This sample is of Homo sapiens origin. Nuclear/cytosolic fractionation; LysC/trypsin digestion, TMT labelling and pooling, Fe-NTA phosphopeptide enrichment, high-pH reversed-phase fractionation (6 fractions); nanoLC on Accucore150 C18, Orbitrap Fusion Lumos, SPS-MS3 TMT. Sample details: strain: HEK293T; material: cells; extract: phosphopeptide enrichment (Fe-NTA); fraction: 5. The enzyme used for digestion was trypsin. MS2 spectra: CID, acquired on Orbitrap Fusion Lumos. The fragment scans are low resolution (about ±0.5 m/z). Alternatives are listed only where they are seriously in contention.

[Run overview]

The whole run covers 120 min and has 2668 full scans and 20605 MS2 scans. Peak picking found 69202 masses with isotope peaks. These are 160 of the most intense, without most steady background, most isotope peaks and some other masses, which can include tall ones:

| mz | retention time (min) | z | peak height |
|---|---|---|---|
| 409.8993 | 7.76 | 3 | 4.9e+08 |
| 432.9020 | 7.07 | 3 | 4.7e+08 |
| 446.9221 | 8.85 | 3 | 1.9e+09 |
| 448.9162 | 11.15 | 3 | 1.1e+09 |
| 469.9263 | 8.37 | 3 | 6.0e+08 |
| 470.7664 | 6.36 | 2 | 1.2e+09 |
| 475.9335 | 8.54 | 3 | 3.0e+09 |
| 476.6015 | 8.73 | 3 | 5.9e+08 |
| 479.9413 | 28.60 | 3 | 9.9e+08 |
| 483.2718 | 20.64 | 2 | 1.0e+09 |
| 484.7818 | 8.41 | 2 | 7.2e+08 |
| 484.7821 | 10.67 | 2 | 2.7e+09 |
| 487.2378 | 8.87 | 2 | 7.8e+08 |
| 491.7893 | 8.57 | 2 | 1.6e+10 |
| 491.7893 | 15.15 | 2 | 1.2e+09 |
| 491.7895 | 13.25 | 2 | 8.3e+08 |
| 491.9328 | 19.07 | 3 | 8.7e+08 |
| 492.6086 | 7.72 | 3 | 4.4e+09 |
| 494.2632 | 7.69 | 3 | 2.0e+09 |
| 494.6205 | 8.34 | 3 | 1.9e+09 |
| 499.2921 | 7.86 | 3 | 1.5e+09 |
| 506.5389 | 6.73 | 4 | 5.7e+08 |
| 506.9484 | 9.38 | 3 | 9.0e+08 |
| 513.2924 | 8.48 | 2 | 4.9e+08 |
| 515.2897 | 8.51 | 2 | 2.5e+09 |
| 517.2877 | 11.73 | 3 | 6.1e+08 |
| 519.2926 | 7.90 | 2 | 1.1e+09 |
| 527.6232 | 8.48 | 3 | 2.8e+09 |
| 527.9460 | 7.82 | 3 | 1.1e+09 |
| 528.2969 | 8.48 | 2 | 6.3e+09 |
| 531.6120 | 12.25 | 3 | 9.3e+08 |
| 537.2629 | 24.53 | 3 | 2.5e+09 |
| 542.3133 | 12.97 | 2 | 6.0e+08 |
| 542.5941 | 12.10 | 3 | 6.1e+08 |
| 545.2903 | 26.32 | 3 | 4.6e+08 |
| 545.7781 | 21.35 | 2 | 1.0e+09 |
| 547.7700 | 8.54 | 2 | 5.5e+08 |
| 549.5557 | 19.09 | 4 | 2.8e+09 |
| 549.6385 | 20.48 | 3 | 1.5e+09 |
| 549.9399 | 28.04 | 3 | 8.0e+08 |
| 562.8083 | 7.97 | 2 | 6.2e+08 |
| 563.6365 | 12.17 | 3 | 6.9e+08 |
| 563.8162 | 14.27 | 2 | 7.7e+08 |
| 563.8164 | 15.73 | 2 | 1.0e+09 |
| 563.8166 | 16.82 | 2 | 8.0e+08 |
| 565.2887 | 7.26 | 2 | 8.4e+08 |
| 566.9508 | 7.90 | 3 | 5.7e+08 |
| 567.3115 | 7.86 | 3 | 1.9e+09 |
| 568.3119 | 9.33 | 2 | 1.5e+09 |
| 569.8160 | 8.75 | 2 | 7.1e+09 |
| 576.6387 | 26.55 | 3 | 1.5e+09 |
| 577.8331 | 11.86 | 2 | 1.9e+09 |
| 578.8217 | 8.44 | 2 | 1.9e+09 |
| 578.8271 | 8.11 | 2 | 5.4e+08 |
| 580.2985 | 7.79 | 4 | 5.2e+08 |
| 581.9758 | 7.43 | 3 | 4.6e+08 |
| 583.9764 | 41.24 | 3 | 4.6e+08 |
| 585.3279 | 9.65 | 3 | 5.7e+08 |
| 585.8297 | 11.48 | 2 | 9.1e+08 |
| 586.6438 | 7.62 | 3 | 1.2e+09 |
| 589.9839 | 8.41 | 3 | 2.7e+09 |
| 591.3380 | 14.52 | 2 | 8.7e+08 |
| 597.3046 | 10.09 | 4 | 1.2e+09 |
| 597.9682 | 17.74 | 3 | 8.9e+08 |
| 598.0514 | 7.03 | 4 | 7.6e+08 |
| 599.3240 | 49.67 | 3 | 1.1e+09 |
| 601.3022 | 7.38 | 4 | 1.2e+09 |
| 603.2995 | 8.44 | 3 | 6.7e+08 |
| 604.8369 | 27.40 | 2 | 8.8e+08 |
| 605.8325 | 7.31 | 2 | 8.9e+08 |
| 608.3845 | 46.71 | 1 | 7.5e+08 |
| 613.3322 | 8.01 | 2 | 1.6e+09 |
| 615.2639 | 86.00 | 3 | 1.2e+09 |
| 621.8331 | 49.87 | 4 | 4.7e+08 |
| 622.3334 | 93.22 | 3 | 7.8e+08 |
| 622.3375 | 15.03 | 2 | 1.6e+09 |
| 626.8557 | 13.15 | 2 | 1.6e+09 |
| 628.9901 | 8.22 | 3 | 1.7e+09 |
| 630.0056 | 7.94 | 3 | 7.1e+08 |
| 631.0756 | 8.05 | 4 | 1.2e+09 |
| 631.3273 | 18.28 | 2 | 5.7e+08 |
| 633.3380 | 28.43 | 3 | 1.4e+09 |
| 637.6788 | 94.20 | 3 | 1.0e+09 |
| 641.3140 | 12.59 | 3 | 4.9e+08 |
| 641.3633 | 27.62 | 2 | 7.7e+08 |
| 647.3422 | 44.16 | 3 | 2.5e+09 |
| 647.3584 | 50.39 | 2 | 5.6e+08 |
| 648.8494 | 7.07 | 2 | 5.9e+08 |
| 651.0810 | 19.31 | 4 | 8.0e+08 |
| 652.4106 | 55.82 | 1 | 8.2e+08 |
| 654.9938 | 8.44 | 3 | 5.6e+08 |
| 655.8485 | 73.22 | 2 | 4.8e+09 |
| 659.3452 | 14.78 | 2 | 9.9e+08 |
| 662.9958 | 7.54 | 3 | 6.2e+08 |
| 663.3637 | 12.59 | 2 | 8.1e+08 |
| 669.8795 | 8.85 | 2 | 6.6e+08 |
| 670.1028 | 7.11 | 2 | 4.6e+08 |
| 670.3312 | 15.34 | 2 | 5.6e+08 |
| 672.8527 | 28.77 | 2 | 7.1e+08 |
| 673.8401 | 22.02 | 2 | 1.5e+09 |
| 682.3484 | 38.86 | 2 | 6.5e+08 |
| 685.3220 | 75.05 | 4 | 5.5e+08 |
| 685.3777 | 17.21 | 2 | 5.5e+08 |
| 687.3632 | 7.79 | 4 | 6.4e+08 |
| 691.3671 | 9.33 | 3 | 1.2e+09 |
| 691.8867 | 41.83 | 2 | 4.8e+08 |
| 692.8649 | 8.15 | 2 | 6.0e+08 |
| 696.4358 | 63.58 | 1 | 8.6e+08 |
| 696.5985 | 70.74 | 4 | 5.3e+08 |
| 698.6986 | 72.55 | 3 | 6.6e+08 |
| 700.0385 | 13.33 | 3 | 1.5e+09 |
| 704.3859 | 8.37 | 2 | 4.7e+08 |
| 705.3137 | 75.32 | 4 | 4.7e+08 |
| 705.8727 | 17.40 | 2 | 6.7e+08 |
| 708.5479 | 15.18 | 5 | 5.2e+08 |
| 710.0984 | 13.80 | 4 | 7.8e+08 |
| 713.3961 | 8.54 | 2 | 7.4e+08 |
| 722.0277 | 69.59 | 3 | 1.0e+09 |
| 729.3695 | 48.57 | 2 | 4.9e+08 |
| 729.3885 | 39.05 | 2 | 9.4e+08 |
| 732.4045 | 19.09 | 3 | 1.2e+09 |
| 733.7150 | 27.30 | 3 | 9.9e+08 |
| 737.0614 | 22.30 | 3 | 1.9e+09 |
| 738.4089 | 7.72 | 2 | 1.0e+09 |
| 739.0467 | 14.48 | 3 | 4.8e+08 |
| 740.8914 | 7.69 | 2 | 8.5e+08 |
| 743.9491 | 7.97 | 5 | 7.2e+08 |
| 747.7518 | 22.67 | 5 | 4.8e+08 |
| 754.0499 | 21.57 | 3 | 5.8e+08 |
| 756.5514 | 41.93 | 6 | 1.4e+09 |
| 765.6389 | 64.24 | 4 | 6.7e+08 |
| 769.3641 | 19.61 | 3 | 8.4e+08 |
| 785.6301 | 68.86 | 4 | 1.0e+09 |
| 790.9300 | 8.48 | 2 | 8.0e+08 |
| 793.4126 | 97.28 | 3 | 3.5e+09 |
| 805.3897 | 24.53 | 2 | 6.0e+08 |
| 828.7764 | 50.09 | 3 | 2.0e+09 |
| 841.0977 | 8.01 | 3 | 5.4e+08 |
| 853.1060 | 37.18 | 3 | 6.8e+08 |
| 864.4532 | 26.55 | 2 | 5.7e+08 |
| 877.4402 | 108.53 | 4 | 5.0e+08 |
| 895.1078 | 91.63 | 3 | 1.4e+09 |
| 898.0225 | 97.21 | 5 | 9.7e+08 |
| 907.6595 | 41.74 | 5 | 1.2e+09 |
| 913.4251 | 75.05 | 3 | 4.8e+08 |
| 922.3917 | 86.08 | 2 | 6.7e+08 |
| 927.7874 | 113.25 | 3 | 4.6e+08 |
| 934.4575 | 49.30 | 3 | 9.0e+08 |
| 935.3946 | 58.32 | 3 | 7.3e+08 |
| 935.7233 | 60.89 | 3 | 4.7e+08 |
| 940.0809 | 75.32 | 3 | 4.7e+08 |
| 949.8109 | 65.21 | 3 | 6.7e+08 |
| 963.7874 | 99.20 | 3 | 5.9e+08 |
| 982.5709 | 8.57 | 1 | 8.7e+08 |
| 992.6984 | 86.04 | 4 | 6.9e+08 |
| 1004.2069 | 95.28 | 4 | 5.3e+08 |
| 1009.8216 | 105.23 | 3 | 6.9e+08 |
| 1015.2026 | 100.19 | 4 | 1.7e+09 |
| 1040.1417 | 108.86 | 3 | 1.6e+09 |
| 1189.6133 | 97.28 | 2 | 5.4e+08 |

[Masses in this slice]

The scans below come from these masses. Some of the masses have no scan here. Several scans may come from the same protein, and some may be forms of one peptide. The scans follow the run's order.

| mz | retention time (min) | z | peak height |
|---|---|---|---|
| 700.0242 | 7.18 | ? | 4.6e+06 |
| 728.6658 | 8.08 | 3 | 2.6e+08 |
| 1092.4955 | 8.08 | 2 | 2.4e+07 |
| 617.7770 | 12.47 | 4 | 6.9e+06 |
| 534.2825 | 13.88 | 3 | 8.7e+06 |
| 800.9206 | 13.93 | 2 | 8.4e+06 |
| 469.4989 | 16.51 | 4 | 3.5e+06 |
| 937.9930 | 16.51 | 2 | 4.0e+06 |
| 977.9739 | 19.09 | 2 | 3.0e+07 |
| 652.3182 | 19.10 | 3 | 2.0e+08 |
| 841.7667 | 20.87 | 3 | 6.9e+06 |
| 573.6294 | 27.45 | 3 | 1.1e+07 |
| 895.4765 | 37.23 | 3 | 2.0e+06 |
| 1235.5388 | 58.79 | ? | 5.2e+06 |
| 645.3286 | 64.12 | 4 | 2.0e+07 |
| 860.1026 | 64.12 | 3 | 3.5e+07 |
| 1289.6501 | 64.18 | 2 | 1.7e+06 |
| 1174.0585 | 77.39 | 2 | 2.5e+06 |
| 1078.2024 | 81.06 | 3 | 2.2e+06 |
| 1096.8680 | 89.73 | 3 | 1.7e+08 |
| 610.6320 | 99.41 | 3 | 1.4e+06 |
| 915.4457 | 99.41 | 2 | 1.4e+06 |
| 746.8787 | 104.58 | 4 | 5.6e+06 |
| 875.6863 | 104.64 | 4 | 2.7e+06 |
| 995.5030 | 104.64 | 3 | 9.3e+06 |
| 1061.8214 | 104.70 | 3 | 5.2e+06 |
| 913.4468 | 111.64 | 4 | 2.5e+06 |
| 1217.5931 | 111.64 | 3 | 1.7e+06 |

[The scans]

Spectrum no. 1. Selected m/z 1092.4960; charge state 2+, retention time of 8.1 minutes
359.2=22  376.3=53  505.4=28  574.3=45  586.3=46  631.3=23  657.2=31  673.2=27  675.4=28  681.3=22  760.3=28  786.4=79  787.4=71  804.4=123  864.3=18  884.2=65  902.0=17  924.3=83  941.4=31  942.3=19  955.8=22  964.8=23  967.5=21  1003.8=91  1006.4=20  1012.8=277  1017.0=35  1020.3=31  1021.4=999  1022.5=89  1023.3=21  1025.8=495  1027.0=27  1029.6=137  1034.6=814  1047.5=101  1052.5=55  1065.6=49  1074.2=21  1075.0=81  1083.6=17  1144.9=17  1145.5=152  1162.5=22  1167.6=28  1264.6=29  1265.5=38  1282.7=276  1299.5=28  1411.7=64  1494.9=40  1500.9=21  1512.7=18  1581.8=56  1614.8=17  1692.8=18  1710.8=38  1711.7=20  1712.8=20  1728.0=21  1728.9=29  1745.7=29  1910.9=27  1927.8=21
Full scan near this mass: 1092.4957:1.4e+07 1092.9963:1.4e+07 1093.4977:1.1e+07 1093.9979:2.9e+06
Best hit: [TMT6plex]-ELNSNHDGADETS[Phospho]EK[TMT6plex]
Conf.: 90%
Could also be: [TMT6plex]-ELNSNHDGADET[Phospho]SEK[TMT6plex] [5%]
Assigned peaks for the leading candidate: b7-H2O = 1021.4 | b10 = 1282.7 | y8 = 1145.5 | y5-H3PO4 = 804.4 | y8-H3PO4 = 1047.5 | b6 = 924.3 | b11 = 1411.7 | b13-H3PO4 = 1581.8 | y1 = 376.3 | b3 = 586.3 | y3-H3PO4 = 574.3 | b14-H3PO4 = 1710.8 | b10-NH3 = 1265.5 | b10-H2O = 1264.6 | y10-H3PO4 = 1299.5 | b9 = 1167.6 | y2 = 505.4 | y4-H3PO4 = 675.4 | b4 = 673.2 | y9-H3PO4 = 1162.5 | y14-H3PO4 = 1728.0 | y12-H3PO4 = 1500.9 | b14-H3PO4 13C = 1711.7 | b12 = 1512.7 | y13-H3PO4 = 1614.8

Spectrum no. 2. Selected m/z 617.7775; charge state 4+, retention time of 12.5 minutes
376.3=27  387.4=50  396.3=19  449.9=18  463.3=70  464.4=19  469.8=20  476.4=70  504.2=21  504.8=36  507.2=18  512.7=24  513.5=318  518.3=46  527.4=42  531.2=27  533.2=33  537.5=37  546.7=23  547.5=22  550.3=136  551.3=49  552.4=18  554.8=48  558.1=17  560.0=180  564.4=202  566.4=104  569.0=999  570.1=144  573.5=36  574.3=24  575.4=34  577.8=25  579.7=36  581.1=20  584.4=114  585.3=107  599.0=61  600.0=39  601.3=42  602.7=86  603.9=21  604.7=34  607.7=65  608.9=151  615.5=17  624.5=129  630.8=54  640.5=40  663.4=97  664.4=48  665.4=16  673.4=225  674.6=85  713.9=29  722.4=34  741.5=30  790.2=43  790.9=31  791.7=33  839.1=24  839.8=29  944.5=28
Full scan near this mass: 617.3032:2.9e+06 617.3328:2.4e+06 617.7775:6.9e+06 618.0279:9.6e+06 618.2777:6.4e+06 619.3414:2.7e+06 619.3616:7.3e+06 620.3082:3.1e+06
Best hit: [TMT6plex]-DVDDGSGS[Phospho]PHS[Phospho]PHQLSSK[TMT6plex]
Conf.: 65%
Could also be: [TMT6plex]-DVDDGS[Phospho]GSPHS[Phospho]PHQLSSK[TMT6plex] [30%]
Assigned peaks for the leading candidate: y7++ = 513.5 | b11-H3PO4++ = 673.4 | b13+++ = 560.0 | y3 = 550.3 | y4 = 663.4 | b14+++ = 602.7 | y2 = 463.3 | y3 13C = 551.3 | y4 13C = 664.4 | b8-H3PO4 = 944.5 | y1 = 376.3 | y2 13C = 464.4

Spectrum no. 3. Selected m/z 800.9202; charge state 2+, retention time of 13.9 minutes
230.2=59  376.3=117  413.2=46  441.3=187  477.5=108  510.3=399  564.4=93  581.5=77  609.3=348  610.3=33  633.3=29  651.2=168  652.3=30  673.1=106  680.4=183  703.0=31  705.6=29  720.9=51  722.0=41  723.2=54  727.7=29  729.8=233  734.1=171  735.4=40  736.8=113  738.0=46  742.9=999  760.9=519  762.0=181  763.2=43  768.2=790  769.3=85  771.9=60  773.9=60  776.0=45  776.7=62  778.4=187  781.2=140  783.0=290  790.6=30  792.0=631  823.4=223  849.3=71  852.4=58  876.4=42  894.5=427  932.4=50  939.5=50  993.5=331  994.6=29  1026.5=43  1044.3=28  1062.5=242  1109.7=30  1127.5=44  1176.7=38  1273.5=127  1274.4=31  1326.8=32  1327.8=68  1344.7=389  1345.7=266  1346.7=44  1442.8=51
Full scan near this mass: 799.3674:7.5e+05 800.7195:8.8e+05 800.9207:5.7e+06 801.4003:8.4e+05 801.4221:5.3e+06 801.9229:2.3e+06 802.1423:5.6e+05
Best hit: [TMT6plex]-PNS[Phospho]VAATSSTK[TMT6plex]
Conf.: 99%
Could also be: nothing close
Assigned peaks: prec-H2O++ = 792.0 | y7 = 894.5 | b3-H3PO4 = 510.3 | b4-H3PO4 = 609.3 | y8 = 993.5 | y9-H3PO4 = 1062.5 | y6 = 823.4 | b2 = 441.3 | b5 = 778.4 | b5-H3PO4 = 680.4 | y4 = 651.2 | y1 = 376.3 | y2 = 477.5 | y3 = 564.4 | b6 = 849.3 | b7-H3PO4 = 852.4 | b8-H3PO4 = 939.5 | b7-H2O = 932.4 | a2 = 413.2 | b10-H3PO4 = 1127.5 | b9-H3PO4 = 1026.5 | y7-H2O = 876.4 | y5-NH3 = 735.4 | y10-H3PO4 = 1176.7 | b4-H3PO4 13C = 610.3 | y4 13C = 652.3 | y4-H2O = 633.3 | y8 13C = 994.6

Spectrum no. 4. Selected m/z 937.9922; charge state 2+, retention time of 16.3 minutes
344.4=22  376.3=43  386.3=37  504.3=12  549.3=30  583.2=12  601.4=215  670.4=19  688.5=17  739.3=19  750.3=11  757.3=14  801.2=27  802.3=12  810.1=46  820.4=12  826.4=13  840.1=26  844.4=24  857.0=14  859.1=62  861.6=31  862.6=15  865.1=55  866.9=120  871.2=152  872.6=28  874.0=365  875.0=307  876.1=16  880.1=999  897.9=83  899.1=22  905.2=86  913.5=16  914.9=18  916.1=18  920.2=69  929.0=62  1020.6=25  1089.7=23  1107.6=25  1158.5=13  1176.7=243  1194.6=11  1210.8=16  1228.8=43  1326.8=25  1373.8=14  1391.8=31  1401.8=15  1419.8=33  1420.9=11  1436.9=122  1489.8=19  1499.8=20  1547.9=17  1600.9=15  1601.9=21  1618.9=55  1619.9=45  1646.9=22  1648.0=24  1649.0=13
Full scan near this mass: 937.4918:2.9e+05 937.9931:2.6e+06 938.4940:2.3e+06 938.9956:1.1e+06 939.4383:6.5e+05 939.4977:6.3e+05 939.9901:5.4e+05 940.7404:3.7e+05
Best hit: [TMT6plex]-RYPSSISSS[Phospho]PQK[TMT6plex]
Conf.: 90%
Could also be: [TMT6plex]-RYPSSISS[Phospho]SPQK[TMT6plex] [10%]
Assigned peaks for the leading candidate: b9-H3PO4 = 1176.7 | y3 = 601.4 | prec-H2O++ = 929.0 | y1 = 376.3 | y10-H3PO4 = 1228.8 | b1 = 386.3 | y11-H3PO4 = 1391.8 | b2 = 549.3 | y10 = 1326.8 | b7 = 1020.6 | b8 = 1107.6 | y6-H3PO4 = 844.4 | b8-H2O = 1089.7 | b11 = 1499.8 | y4-H3PO4 = 670.4 | b11-H3PO4 = 1401.8

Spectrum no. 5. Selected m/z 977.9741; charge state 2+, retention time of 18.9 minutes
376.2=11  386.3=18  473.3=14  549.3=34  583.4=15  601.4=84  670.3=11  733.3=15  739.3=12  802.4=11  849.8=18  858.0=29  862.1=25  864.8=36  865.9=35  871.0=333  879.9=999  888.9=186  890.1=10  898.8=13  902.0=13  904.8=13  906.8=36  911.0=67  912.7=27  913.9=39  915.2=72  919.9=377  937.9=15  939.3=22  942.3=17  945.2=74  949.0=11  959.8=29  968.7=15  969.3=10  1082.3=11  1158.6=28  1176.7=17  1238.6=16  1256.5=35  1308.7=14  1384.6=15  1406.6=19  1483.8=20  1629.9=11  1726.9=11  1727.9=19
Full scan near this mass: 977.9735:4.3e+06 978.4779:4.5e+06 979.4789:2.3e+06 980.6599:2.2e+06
Best hit: [TMT6plex]-RYPSS[Phospho]ISSS[Phospho]PQK[TMT6plex]
Conf.: 55%
Could also be: [TMT6plex]-RYPS[Phospho]SISSS[Phospho]PQK[TMT6plex] [15%]; [TMT6plex]-RYPSS[Phospho]IS[Phospho]SSPQK[TMT6plex] [5%]; [TMT6plex]-RYPSS[Phospho]ISS[Phospho]SPQK[TMT6plex] [5%]; something unlisted [20%]
Assigned peaks for the leading candidate: y3 = 601.4 | b9-H3PO4 = 1256.5 | b2 = 549.3 | y10-H3PO4 = 1308.7 | b5-H3PO4 = 802.4

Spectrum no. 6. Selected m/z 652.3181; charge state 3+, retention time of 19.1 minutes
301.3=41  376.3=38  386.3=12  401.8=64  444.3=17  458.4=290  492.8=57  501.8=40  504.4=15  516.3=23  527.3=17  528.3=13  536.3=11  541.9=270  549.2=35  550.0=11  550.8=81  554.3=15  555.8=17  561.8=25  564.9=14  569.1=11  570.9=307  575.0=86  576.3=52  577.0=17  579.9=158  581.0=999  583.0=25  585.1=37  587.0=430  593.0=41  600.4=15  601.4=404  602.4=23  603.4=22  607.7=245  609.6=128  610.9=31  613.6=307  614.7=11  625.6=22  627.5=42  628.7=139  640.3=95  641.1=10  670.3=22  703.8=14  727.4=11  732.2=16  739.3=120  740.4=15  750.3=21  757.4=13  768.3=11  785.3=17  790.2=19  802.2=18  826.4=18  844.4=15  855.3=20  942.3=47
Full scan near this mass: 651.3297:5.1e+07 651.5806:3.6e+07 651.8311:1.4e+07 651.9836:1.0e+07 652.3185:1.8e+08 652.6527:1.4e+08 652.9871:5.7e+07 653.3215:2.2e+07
Relative to scan 4, this peptide measures about 79.96 Da heavier. Recurring here: that scan's b2, y1 and y3.
Best hit: [TMT6plex]-RYPSS[Phospho]ISSS[Phospho]PQK[TMT6plex]
Conf.: 55%
Could also be: [TMT6plex]-RYPS[Phospho]SISSS[Phospho]PQK[TMT6plex] [40%]
Assigned peaks for the leading candidate: y3 = 601.4 | b6-H3PO4++ = 458.4 | b7-H2O++ = 541.9 | b9-H3PO4++ = 628.7 | b7++ = 550.8 | b5-H3PO4++ = 401.8 | y6 = 942.3 | y3++ = 301.3 | b7-H3PO4++ = 501.8 | y1 = 376.3 | b2 = 549.2 | y3 13C = 602.4 | y4-H3PO4 = 670.3 | y4-H2O = 750.3

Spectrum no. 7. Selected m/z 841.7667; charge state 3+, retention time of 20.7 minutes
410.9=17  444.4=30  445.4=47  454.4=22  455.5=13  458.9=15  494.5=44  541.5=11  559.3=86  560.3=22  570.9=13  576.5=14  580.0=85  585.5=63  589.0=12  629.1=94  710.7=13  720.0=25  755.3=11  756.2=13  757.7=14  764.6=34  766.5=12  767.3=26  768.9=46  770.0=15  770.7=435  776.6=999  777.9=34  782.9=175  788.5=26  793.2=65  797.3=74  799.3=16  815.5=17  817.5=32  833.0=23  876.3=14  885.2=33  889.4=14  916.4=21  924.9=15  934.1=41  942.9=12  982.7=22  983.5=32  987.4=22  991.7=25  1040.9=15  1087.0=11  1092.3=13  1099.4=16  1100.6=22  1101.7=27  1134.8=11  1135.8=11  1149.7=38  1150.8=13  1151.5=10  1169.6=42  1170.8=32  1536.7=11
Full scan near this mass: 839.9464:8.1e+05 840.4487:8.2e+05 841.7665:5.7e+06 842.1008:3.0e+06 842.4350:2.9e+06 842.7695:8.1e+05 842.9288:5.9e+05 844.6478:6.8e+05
Best hit: [TMT6plex]-VDDK[TMT6plex]PSS[Phospho]PGDS[Phospho]SK[TMT6plex]K[TMT6plex]
Conf.: 55%
Could also be: [TMT6plex]-VDDK[TMT6plex]PSS[Phospho]PGDSS[Phospho]K[TMT6plex]K[TMT6plex] [40%]
Assigned peaks for the leading candidate: y7++ = 629.1 | b3 = 559.3 | y7-H3PO4++ = 580.0 | b7-H3PO4++ = 585.5 | y4-H3PO4++ = 445.4 | b10++ = 768.9 | y4++ = 494.5 | b7-H3PO4 = 1169.6 | y11-H3PO4++ = 934.1 | b7-H3PO4 13C = 1170.8 | b2 = 444.4 | y12-H3PO4++ = 991.7 | b10-H3PO4++ = 720.0 | b6 = 1100.6 | y4 = 987.4 | b3 13C = 560.3 | b4 = 916.4

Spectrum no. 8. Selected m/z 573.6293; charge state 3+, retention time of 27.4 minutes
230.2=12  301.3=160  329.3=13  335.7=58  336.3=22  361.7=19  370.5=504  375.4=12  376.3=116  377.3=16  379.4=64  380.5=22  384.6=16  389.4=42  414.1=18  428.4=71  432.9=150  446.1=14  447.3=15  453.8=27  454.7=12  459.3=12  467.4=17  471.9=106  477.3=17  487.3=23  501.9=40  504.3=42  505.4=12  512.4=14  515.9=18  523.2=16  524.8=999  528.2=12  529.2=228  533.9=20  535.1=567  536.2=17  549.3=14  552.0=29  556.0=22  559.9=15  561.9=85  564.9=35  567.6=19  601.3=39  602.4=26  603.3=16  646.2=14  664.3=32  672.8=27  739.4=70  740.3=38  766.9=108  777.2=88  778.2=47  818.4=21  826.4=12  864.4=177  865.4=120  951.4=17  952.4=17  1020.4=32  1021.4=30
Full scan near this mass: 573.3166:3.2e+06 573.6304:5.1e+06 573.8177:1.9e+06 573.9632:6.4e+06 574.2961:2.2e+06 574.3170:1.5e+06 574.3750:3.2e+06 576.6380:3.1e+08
Relative to scan 4, this peptide measures about 156.10 Da lighter. The peaks in common include that scan's y1 and y3. Moved by the same mass: scan 4's b7 to 864.4 (b6 here), b8 to 951.4 (b7 here).
Best hit: [TMT6plex]-YPSSISSS[Phospho]PQK[TMT6plex]
Conf.: 99%
Could also be: nothing close
Assigned peaks: b6 = 864.4 | y3++ = 301.3 | b6++ = 432.9 | b6 13C = 865.4 | y1 = 376.3 | y6++ = 471.9 | b5 = 777.2 | y5-H3PO4++ = 379.4 | y4-H3PO4++ = 335.7 | b5 13C = 778.2 | y2 = 504.3 | y3 = 601.3 | b4 = 664.3 | b8-H3PO4 = 1020.4 | y2-NH3 = 487.3 | b7 = 951.4 | y1 13C = 377.3 | y2 13C = 505.4

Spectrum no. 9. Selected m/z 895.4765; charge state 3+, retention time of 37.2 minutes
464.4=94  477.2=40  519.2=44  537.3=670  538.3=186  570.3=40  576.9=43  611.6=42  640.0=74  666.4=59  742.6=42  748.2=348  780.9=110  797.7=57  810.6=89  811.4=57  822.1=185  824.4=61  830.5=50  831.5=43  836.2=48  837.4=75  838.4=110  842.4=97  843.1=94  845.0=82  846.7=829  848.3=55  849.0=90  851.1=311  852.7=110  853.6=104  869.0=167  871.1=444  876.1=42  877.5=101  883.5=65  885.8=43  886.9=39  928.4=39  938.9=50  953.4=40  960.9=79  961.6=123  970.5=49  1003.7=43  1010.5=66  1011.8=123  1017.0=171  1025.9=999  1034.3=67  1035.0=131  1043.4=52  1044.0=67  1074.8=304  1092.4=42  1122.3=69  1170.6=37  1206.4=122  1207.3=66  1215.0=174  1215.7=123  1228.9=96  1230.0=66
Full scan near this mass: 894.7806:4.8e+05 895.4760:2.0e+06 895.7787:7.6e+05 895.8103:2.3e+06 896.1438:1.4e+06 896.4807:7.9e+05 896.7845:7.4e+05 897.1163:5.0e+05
Best hit: [TMT6plex]-DRPVSQPSLVGS[Phospho]K[TMT6plex]EEPPPAR
Conf.: 90%
Could also be: nothing close
Assigned peaks: b15-H3PO4++ = 1025.9 | y5 = 537.3 | y19-H3PO4+++ = 748.2 | b15++ = 1074.8 | y5 13C = 538.3 | y17-H2O++ = 1035.0 | y13++ or y14-H3PO4++ = 838.4 | y19+++ = 780.9 | y10-H3PO4++ = 640.0 | y6 = 666.4 | y9-H3PO4++ = 611.6 | a3 = 570.3 | y19++ = 1170.6

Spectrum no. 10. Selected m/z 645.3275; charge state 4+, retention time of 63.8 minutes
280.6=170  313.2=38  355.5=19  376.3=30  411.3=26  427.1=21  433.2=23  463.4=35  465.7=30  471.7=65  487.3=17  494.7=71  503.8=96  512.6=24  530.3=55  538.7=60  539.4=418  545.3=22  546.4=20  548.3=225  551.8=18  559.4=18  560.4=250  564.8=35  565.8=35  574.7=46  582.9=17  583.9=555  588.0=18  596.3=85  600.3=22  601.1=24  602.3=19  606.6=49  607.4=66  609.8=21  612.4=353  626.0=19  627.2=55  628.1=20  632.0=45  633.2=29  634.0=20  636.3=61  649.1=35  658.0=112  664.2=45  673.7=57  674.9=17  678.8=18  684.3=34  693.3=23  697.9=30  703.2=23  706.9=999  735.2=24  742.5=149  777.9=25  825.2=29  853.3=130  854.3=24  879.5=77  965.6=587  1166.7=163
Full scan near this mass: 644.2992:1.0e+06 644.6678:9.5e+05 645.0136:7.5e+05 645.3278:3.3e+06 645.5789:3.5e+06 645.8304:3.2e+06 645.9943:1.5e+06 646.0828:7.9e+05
Best hit: [TMT6plex]-S[Phospho]PAVATSTAAPPPPSS[Phospho]PLPSK[TMT6plex]
Conf.: 80%
Could also be: [TMT6plex]-S[Phospho]PAVATSTAAPPPPS[Phospho]SPLPSK[TMT6plex] [15%]
Assigned peaks for the leading candidate: y11++ = 706.9 | b10++ = 583.9 | y3 = 560.4 | b10 = 1166.7 | y12++ = 742.5 | y11-H3PO4++ = 658.0 | y4 = 673.7 | b12-H3PO4++ = 632.0 | y2 = 463.4 | y1 = 376.3 | y4 13C = 674.9

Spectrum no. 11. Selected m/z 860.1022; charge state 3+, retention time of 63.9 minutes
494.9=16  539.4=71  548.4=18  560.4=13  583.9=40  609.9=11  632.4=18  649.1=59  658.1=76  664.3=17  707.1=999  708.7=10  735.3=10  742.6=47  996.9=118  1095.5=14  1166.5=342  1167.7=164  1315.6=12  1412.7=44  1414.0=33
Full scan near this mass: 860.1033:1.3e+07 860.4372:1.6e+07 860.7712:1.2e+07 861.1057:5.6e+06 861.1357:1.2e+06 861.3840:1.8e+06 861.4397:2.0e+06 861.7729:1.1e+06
Best hit: [TMT6plex]-S[Phospho]PAVATSTAAPPPPSS[Phospho]PLPSK[TMT6plex]
Conf.: 70%
Could also be: [TMT6plex]-S[Phospho]PAVATSTAAPPPPS[Phospho]SPLPSK[TMT6plex] [15%]; something unlisted [15%]
Assigned peaks for the leading candidate: y11++ = 707.1 | b10 = 1166.5 | b10 13C = 1167.7 | y12++ = 742.6 | y11 = 1412.7 | b4 = 664.3 | b9 = 1095.5 | y10 = 1315.6 | b5 = 735.3

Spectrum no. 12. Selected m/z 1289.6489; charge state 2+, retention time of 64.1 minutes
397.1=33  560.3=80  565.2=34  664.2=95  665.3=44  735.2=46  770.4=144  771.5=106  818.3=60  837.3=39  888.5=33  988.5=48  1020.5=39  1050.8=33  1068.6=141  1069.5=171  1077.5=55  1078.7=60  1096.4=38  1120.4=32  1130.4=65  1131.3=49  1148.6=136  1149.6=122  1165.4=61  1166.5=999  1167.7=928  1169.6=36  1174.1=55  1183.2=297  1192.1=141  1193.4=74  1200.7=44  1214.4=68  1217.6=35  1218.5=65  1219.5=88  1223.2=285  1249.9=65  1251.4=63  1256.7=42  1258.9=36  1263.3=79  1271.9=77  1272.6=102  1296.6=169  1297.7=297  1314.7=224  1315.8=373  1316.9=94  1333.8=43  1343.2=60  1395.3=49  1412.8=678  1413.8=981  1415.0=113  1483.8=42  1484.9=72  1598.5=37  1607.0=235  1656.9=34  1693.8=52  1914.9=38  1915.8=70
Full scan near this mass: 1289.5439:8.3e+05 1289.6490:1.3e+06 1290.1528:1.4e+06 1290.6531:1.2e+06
Best hit: [TMT6plex]-S[Phospho]PAVATSTAAPPPPSS[Phospho]PLPSK[TMT6plex]
Conf.: 85%
Could also be: [TMT6plex]-S[Phospho]PAVATSTAAPPPPS[Phospho]SPLPSK[TMT6plex] [10%]
Assigned peaks for the leading candidate: b10 = 1166.5 | b10 13C = 1167.7 | y11 = 1412.8 | y10 = 1315.8 | y10-H2O = 1297.7 | y11-H3PO4 = 1314.7 | y5 = 770.4 | b10-H3PO4 = 1068.6 | b10-H2O = 1148.6 | b10-H2O 13C = 1149.6 | b4 = 664.2 | y10 13C = 1316.9 | y3 = 560.3 | y9 = 1218.5 | b11-H3PO4 = 1165.4 | b6-H2O = 818.3 | b9-H2O = 1077.5 | b5 = 735.2 | b4 13C = 665.3 | y9-H2O = 1200.7 | y12 = 1483.8 | y17 = 1914.9 | y10-H3PO4 = 1217.6 | b3 = 565.2 | b1 = 397.1 | y9-H3PO4 = 1120.4

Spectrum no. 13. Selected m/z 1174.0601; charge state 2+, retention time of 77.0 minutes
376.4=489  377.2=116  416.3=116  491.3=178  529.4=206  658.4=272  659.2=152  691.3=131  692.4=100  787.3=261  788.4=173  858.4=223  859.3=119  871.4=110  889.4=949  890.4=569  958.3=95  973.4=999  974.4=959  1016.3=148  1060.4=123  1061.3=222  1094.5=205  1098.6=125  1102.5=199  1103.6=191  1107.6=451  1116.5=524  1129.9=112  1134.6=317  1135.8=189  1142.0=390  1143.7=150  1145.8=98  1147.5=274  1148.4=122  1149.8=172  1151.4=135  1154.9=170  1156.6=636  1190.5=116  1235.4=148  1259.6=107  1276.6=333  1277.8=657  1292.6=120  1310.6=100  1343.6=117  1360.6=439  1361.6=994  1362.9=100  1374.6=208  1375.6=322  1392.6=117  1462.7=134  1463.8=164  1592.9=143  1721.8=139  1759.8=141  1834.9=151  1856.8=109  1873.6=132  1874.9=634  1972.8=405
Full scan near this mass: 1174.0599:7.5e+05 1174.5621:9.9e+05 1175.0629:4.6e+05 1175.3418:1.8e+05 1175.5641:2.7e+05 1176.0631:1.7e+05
Best hit: [TMT6plex]-WLEEADSSSGS[Phospho]PTSIDK[TMT6plex]
Conf.: 90%
Could also be: [TMT6plex]-WLEEADSSS[Phospho]GSPTSIDK[TMT6plex] [5%]
Assigned peaks for the leading candidate: b6 = 973.4 | y6 = 889.4 | y6 13C = 890.4 | y1 = 376.4 | b11-H3PO4 = 1360.6 | y11-H3PO4 = 1276.6 | b8 = 1147.5 | b3 = 658.4 | b4 = 787.3 | b5 = 858.4 | y11 = 1374.6 | b2 = 529.4 | y9-H3PO4 = 1102.5 | y2 = 491.3 | b4 13C = 788.4 | b3 13C = 659.2 | y13-H3PO4 = 1462.7 | y4 = 691.3 | b7 = 1060.4 | b8 13C = 1148.4 | b5 13C = 859.3 | y1 13C = 377.2 | b1 = 416.3 | y6-H2O = 871.4 | b15 = 1856.8

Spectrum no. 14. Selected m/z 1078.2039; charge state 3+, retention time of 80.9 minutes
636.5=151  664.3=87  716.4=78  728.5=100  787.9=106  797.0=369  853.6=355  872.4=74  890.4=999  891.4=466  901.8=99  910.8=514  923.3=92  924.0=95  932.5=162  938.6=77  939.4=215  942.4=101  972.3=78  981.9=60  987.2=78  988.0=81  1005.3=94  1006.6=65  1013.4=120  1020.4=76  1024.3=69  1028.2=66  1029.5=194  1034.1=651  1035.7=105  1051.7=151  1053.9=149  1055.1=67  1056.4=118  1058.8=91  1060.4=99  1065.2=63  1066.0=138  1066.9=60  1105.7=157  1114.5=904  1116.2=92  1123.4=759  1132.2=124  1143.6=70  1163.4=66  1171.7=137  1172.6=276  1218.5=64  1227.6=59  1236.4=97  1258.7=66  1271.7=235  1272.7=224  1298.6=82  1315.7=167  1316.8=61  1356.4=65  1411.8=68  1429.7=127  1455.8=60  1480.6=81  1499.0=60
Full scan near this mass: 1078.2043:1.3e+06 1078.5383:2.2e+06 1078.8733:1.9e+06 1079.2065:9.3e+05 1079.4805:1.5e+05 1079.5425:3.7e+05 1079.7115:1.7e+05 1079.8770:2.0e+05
Best hit: [TMT6plex]-EK[TMT6plex]PELSEPSHLNGPSS[Phospho]DPEAAFLSR
Conf.: 65%
Could also be: [TMT6plex]-EK[TMT6plex]PELSEPSHLNGPS[Phospho]SDPEAAFLSR [35%]
Assigned peaks for the leading candidate: y8 = 890.4 | b16++ = 1114.5 | b17-H3PO4++ = 1123.4 | b12++ = 910.8 | y8 13C = 891.4 | b10++ = 797.0 | b11++ = 853.6 | y10 = 1172.6 | b7 or b20-H3PO4++ = 1271.7 | b13++ = 939.4 | b16-H2O++ = 1105.7 | b7++ = 636.5 | b18-H3PO4++ = 1171.7 | b22++ or y14-H3PO4 = 1429.7 | b4 = 942.4 | b9++ = 728.5 | b19-H3PO4++ = 1236.4 | y17-H2O++ = 924.0 | y9 = 1005.3 | y6 = 664.3 | b14++ = 988.0 | b24-H3PO4++ = 1480.6 | b2 = 716.4 | y8-H2O = 872.4 | y12-H3PO4 = 1258.7 | b9 = 1455.8

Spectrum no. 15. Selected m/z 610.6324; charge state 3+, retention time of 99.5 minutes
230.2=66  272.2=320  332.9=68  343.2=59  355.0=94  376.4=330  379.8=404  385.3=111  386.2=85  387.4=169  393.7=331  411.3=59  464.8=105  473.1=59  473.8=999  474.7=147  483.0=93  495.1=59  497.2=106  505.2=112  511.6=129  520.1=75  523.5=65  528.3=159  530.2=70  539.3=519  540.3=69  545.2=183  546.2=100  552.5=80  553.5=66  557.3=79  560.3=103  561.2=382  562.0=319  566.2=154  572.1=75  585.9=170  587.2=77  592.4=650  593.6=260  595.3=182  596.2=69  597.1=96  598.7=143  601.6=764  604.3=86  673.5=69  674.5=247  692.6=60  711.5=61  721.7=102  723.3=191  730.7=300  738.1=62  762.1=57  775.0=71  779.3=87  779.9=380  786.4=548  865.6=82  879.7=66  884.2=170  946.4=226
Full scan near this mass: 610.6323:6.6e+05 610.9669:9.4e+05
Best hit: [TMT6plex]-GVSMS[Phospho]LPSS[Phospho]PLLPR
Conf.: 85%
Could also be: [TMT6plex]-GVS[Phospho]MSLPSS[Phospho]PLLPR [5%]
Assigned peaks for the leading candidate: y8++ = 473.8 | b6-H3PO4 = 786.4 | b12++ = 779.9 | y7-H3PO4++ = 376.4 | y2 = 272.2 | b12-H3PO4++ = 730.7 | b11-H3PO4++ = 674.5 | y8 = 946.4 | y5 = 595.3 | b6 = 884.2 | y3 = 385.3 | y8-H2O++ = 464.8 | b13-H3PO4++ = 779.3 | b4 = 604.3 | y9++ = 530.2 | y5 13C = 596.2 | y6-H3PO4++ = 332.9 | b3 = 473.1 | y6 = 762.1

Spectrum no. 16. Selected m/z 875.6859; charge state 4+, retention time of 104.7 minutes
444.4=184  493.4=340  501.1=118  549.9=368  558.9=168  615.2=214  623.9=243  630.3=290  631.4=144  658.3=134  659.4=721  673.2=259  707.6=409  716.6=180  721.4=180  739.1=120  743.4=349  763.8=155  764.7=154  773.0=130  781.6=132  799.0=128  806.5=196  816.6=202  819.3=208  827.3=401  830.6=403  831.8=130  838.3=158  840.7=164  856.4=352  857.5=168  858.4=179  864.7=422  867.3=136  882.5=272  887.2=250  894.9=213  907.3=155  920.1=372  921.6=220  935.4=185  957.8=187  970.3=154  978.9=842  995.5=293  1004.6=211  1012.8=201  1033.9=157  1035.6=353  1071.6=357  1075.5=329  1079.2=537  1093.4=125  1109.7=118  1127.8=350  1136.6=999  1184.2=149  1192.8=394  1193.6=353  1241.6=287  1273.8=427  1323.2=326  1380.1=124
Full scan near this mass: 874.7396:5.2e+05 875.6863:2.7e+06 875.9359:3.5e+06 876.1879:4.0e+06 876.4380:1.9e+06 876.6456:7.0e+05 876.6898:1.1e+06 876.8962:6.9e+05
Best hit: [TMT6plex]-HAVS[Phospho]DPSILDSLDLNEDEREVLINNINR
Conf.: 75%
Could also be: [TMT6plex]-HAVSDPS[Phospho]ILDSLDLNEDEREVLINNINR [20%]
Assigned peaks for the leading candidate: y16++ = 978.9 | y14++ = 864.7 | b13++ = 830.6 | y20++ = 1192.8 | b22+++ = 920.1 | y7 = 856.4 | y6 = 743.4 | y5 = 630.3 | b14++ = 887.2 | b10-H3PO4++ = 623.9 | b15-H3PO4++ or y23+++ = 894.9 | b5 = 819.3 | b11++ = 716.6 | b5-H3PO4 = 721.4 | b8++ = 558.9 | y7 13C = 857.5 | y5 13C = 631.4 | b13-H3PO4++ = 781.6 | b12++ = 773.0

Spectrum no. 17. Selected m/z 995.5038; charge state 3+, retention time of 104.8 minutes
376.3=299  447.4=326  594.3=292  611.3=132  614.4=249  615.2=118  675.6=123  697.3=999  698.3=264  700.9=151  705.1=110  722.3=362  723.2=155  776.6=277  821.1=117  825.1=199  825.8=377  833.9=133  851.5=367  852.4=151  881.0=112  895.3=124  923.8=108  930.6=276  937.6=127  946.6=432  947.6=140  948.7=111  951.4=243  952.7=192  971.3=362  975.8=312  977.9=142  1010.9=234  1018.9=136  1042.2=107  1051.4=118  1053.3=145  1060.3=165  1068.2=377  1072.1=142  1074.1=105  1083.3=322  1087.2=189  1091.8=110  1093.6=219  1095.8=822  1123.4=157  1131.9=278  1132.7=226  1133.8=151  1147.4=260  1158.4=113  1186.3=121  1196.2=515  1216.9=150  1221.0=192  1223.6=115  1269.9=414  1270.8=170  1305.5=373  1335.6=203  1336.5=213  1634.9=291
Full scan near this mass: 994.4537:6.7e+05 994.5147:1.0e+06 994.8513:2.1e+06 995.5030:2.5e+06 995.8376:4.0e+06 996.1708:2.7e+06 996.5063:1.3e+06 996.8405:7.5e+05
Best hit: [TMT6plex]-RIDTPSLEEPS[Phospho]DLEELEQFAK[TMT6plex]
Conf.: 45%
Could also be: [TMT6plex]-RIDTPS[Phospho]LEEPSDLEELEQFAK[TMT6plex] [25%]; [TMT6plex]-RIDT[Phospho]PSLEEPSDLEELEQFAK[TMT6plex] [25%]
Assigned peaks for the leading candidate: b4-H2O = 697.3 | b18++ = 1196.2 | b14++ = 946.6 | b19++ = 1269.9 | b12++ = 825.8 | b20++ = 1305.5 | y5 = 851.5 | y4 = 722.3 | y2 = 447.4 | b17-H3PO4++ = 1083.3 | y1 = 376.3 | y3 = 594.3 | b17++ = 1131.9 | b12-H3PO4++ = 776.6 | b4-H2O 13C = 698.3 | b18-H3PO4++ = 1147.4 | b3 = 614.4 | b15++ = 1010.9 | y7 = 1093.6 | y9 13C = 1336.5 | y9 = 1335.6 | y16++ = 1087.2 | y4 13C = 723.2 | y5 13C = 852.4 | b16-H3PO4++ = 1018.9 | b14-H2O++ = 937.6 | b10-H2O++ = 675.6 | y18++ = 1186.3 | b3 13C = 615.2

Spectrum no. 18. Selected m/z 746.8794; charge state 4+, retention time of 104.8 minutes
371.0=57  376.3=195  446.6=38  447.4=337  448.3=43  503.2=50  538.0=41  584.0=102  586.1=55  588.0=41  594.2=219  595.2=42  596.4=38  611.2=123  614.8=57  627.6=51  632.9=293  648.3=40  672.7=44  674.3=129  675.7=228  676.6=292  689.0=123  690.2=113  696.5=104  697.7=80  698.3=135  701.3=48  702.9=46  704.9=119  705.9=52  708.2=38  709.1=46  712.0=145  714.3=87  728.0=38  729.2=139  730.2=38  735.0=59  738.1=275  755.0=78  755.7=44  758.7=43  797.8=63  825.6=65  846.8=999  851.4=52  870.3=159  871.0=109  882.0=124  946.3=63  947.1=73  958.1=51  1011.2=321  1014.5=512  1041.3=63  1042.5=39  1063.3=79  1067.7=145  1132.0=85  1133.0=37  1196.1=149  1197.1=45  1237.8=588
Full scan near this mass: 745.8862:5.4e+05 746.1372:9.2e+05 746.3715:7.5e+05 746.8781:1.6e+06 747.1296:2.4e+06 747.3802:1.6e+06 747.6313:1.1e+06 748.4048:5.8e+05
Best hit: [TMT6plex]-RIDT[Phospho]PSLEEPSDLEELEQFAK[TMT6plex]
Conf.: 35%
Could also be: [TMT6plex]-RIDTPS[Phospho]LEEPSDLEELEQFAK[TMT6plex] [30%]; [TMT6plex]-RIDTPSLEEPS[Phospho]DLEELEQFAK[TMT6plex] [30%]
Assigned peaks for the leading candidate: y2 = 447.4 | b15++ = 1011.2 | b10-H3PO4++ or b9++ = 675.7 | y3 = 594.2 | y1 = 376.3 | b18++ = 1196.1 | b16++ = 1067.7 | b13++ = 882.0 | b8++ = 611.2 | b17++ = 1132.0 | b12++ = 825.6 | y5 = 851.4 | y2 13C = 448.3 | y3 13C = 595.2

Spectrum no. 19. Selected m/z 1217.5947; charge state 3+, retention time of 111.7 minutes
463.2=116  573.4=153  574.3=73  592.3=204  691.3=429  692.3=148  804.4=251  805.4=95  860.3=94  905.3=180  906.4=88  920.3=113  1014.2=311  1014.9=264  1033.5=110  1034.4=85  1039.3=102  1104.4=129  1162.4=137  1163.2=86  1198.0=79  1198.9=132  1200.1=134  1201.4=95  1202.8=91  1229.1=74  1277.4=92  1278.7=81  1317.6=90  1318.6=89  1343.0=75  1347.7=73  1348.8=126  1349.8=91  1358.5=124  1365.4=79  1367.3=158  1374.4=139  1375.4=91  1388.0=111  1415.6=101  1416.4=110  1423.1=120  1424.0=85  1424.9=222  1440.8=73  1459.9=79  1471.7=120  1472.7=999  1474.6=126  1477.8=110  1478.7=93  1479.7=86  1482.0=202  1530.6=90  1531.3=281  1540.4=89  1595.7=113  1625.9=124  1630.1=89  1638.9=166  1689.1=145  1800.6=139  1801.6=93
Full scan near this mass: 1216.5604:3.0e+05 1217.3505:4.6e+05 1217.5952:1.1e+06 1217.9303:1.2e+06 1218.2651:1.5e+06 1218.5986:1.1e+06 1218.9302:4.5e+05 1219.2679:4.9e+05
Best hit: [TMT6plex]-LTEPSYLEDS[Phospho]PEENLFETNDLTIVESK[TMT6plex]
Conf.: 98%
Could also be: nothing close
Assigned peaks: y4 = 691.3 | b15++ = 1014.2 | y5 = 804.4 | y3 = 592.3 | y6 = 905.3 | b3 = 573.4 | y4 13C = 692.3 | b8 = 1162.4 | y17++ = 1104.4 | y10 = 1348.8 | b23-H2O++ = 1471.7 | y2 = 463.2 | b6 = 920.3 | b7 = 1033.5 | y11 = 1477.8 | y5 13C = 805.4 | y11 13C = 1478.7 | b9 = 1277.4 | b18++ = 1202.8 | y10 13C = 1349.8 | b24++ or y24-H2O++ = 1530.6 | y6 13C = 906.4 | b7 13C = 1034.4

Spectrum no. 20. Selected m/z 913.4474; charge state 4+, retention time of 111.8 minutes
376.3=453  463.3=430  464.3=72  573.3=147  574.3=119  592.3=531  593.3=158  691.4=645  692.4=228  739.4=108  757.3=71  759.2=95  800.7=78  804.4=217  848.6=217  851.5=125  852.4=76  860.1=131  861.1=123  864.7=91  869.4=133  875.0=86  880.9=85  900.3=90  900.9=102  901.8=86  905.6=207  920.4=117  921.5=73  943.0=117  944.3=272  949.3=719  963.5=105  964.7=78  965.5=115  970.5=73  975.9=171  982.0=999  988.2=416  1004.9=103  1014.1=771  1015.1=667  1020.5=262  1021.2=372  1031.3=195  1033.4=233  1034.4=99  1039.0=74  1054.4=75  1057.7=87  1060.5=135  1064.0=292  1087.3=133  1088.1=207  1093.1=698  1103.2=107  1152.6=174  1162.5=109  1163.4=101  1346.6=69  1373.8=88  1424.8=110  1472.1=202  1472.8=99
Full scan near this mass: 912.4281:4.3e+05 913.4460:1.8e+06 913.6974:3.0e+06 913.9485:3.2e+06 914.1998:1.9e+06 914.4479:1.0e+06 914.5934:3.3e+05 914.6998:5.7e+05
Same neutral mass as scan 19, in a different charge state and at about the same time. Recurring here: that scan's b7, b8, b15++, y2, y3, y4, y5 and y6.
Best hit: [TMT6plex]-LTEPSYLEDS[Phospho]PEENLFETNDLTIVESK[TMT6plex]
Conf.: 98%
Could also be: nothing close
Assigned peaks: y15-H2O++ = 982.0 | b15++ = 1014.1 | y4 = 691.4 | y3 = 592.3 | y1 = 376.3 | y2 = 463.3 | b7 = 1033.4 | y4 13C = 692.4 | y5 = 804.4 | y6 = 905.6 | y3 13C = 593.3 | b3 = 573.3 | y13++ = 869.4 | b16++ = 1087.3 | b13-H3PO4++ = 851.5 | b6 = 920.4 | b8 = 1162.5 | b5-H2O or y11++ = 739.4 | b17-H3PO4++ = 1103.2 | b15-H2O++ = 1004.9 | b13++ = 900.9 | b8 13C = 1163.4 | b7 13C = 1034.4 | b21++ = 1373.8 | b6 13C = 921.5 | y2 13C = 464.3 | b5 = 757.3 | b10-H3PO4 = 1346.6

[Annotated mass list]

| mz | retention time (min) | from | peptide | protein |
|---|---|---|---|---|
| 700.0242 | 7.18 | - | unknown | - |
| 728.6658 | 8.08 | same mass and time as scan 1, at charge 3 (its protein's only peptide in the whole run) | [TMT6plex]-ELNSNHDGADETS[Phospho]EK[TMT6plex] (site uncertain) | SET (rests on one peptide) |
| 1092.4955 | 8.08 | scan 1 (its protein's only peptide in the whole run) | [TMT6plex]-ELNSNHDGADETS[Phospho]EK[TMT6plex] (site uncertain) | SET (rests on one peptide) |
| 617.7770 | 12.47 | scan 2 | [TMT6plex]-DVDDGSGS[Phospho]PHS[Phospho]PHQLSSK[TMT6plex] (site uncertain) | WNK1 |
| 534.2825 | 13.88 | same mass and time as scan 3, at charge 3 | [TMT6plex]-PNS[Phospho]VAATSSTK[TMT6plex] | TANC1 |
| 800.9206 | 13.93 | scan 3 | [TMT6plex]-PNS[Phospho]VAATSSTK[TMT6plex] | TANC1 |
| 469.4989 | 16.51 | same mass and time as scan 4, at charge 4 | [TMT6plex]-RYPSSISSS[Phospho]PQK[TMT6plex] (site uncertain) | UBAP2L |
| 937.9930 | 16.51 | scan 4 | [TMT6plex]-RYPSSISSS[Phospho]PQK[TMT6plex] (site uncertain) | UBAP2L |
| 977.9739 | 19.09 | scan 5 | [TMT6plex]-RYPSS[Phospho]ISSS[Phospho]PQK[TMT6plex] (site uncertain) | UBAP2L |
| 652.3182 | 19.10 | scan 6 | [TMT6plex]-RYPSS[Phospho]ISSS[Phospho]PQK[TMT6plex] (site uncertain) | UBAP2L |
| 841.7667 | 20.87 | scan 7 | [TMT6plex]-VDDK[TMT6plex]PSS[Phospho]PGDS[Phospho]SK[TMT6plex]K[TMT6plex] (site uncertain) | CBX8 |
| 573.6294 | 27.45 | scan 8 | [TMT6plex]-YPSSISSS[Phospho]PQK[TMT6plex] | UBAP2L |
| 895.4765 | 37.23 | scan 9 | [TMT6plex]-DRPVSQPSLVGS[Phospho]K[TMT6plex]EEPPPAR | WNK1 |
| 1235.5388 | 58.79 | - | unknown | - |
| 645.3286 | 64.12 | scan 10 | [TMT6plex]-S[Phospho]PAVATSTAAPPPPSS[Phospho]PLPSK[TMT6plex] (site uncertain) | UBAP2L |
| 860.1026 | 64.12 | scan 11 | [TMT6plex]-S[Phospho]PAVATSTAAPPPPSS[Phospho]PLPSK[TMT6plex] (site uncertain) | UBAP2L |
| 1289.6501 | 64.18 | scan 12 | [TMT6plex]-S[Phospho]PAVATSTAAPPPPSS[Phospho]PLPSK[TMT6plex] (site uncertain) | UBAP2L |
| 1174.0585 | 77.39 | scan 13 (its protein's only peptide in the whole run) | [TMT6plex]-WLEEADSSSGS[Phospho]PTSIDK[TMT6plex] (site uncertain) | POU3F2 (rests on one peptide) |
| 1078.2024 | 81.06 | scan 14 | [TMT6plex]-EK[TMT6plex]PELSEPSHLNGPSS[Phospho]DPEAAFLSR (site uncertain) | WNK1 |
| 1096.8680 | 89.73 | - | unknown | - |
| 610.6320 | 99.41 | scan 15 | [TMT6plex]-GVSMS[Phospho]LPSS[Phospho]PLLPR (site uncertain) | TANC1 |
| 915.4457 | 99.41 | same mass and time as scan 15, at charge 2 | [TMT6plex]-GVSMS[Phospho]LPSS[Phospho]PLLPR (site uncertain) | TANC1 |
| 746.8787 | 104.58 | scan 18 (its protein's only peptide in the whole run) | [TMT6plex]-RIDT[Phospho]PSLEEPSDLEELEQFAK[TMT6plex] (site uncertain) | POU2F1 (rests on one peptide) |
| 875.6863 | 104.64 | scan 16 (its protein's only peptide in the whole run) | [TMT6plex]-HAVS[Phospho]DPSILDSLDLNEDEREVLINNINR (site uncertain) | EIF2S1 (rests on one peptide) |
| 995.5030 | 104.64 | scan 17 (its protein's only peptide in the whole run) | [TMT6plex]-RIDTPSLEEPS[Phospho]DLEELEQFAK[TMT6plex] (site uncertain) | POU2F1 (rests on one peptide) |
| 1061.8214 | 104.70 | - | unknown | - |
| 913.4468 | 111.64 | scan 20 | [TMT6plex]-LTEPSYLEDS[Phospho]PEENLFETNDLTIVESK[TMT6plex] | ARHGAP11A |
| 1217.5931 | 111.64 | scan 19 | [TMT6plex]-LTEPSYLEDS[Phospho]PEENLFETNDLTIVESK[TMT6plex] | ARHGAP11A |

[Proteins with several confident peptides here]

- Scans 2, 9 and 14: 3 peptides of Serine/threonine-protein kinase WNK1 (WNK1, Q9H4A3). These scans cover residues 163-182 and 1997-2039 of its 2382 residues.
- Scans 3 and 15: 2 peptides of Protein TANC1 (TANC1, Q9C0D5). These scans cover residues 59-72 and 311-321 of its 1861 residues.
- Scans 4, 5, 6, 8, 10, 11 and 12: 3 peptides of Ubiquitin-associated protein 2-like (UBAP2L, Q14157). These scans cover residues 439-459 and 601-612 of its 1087 residues.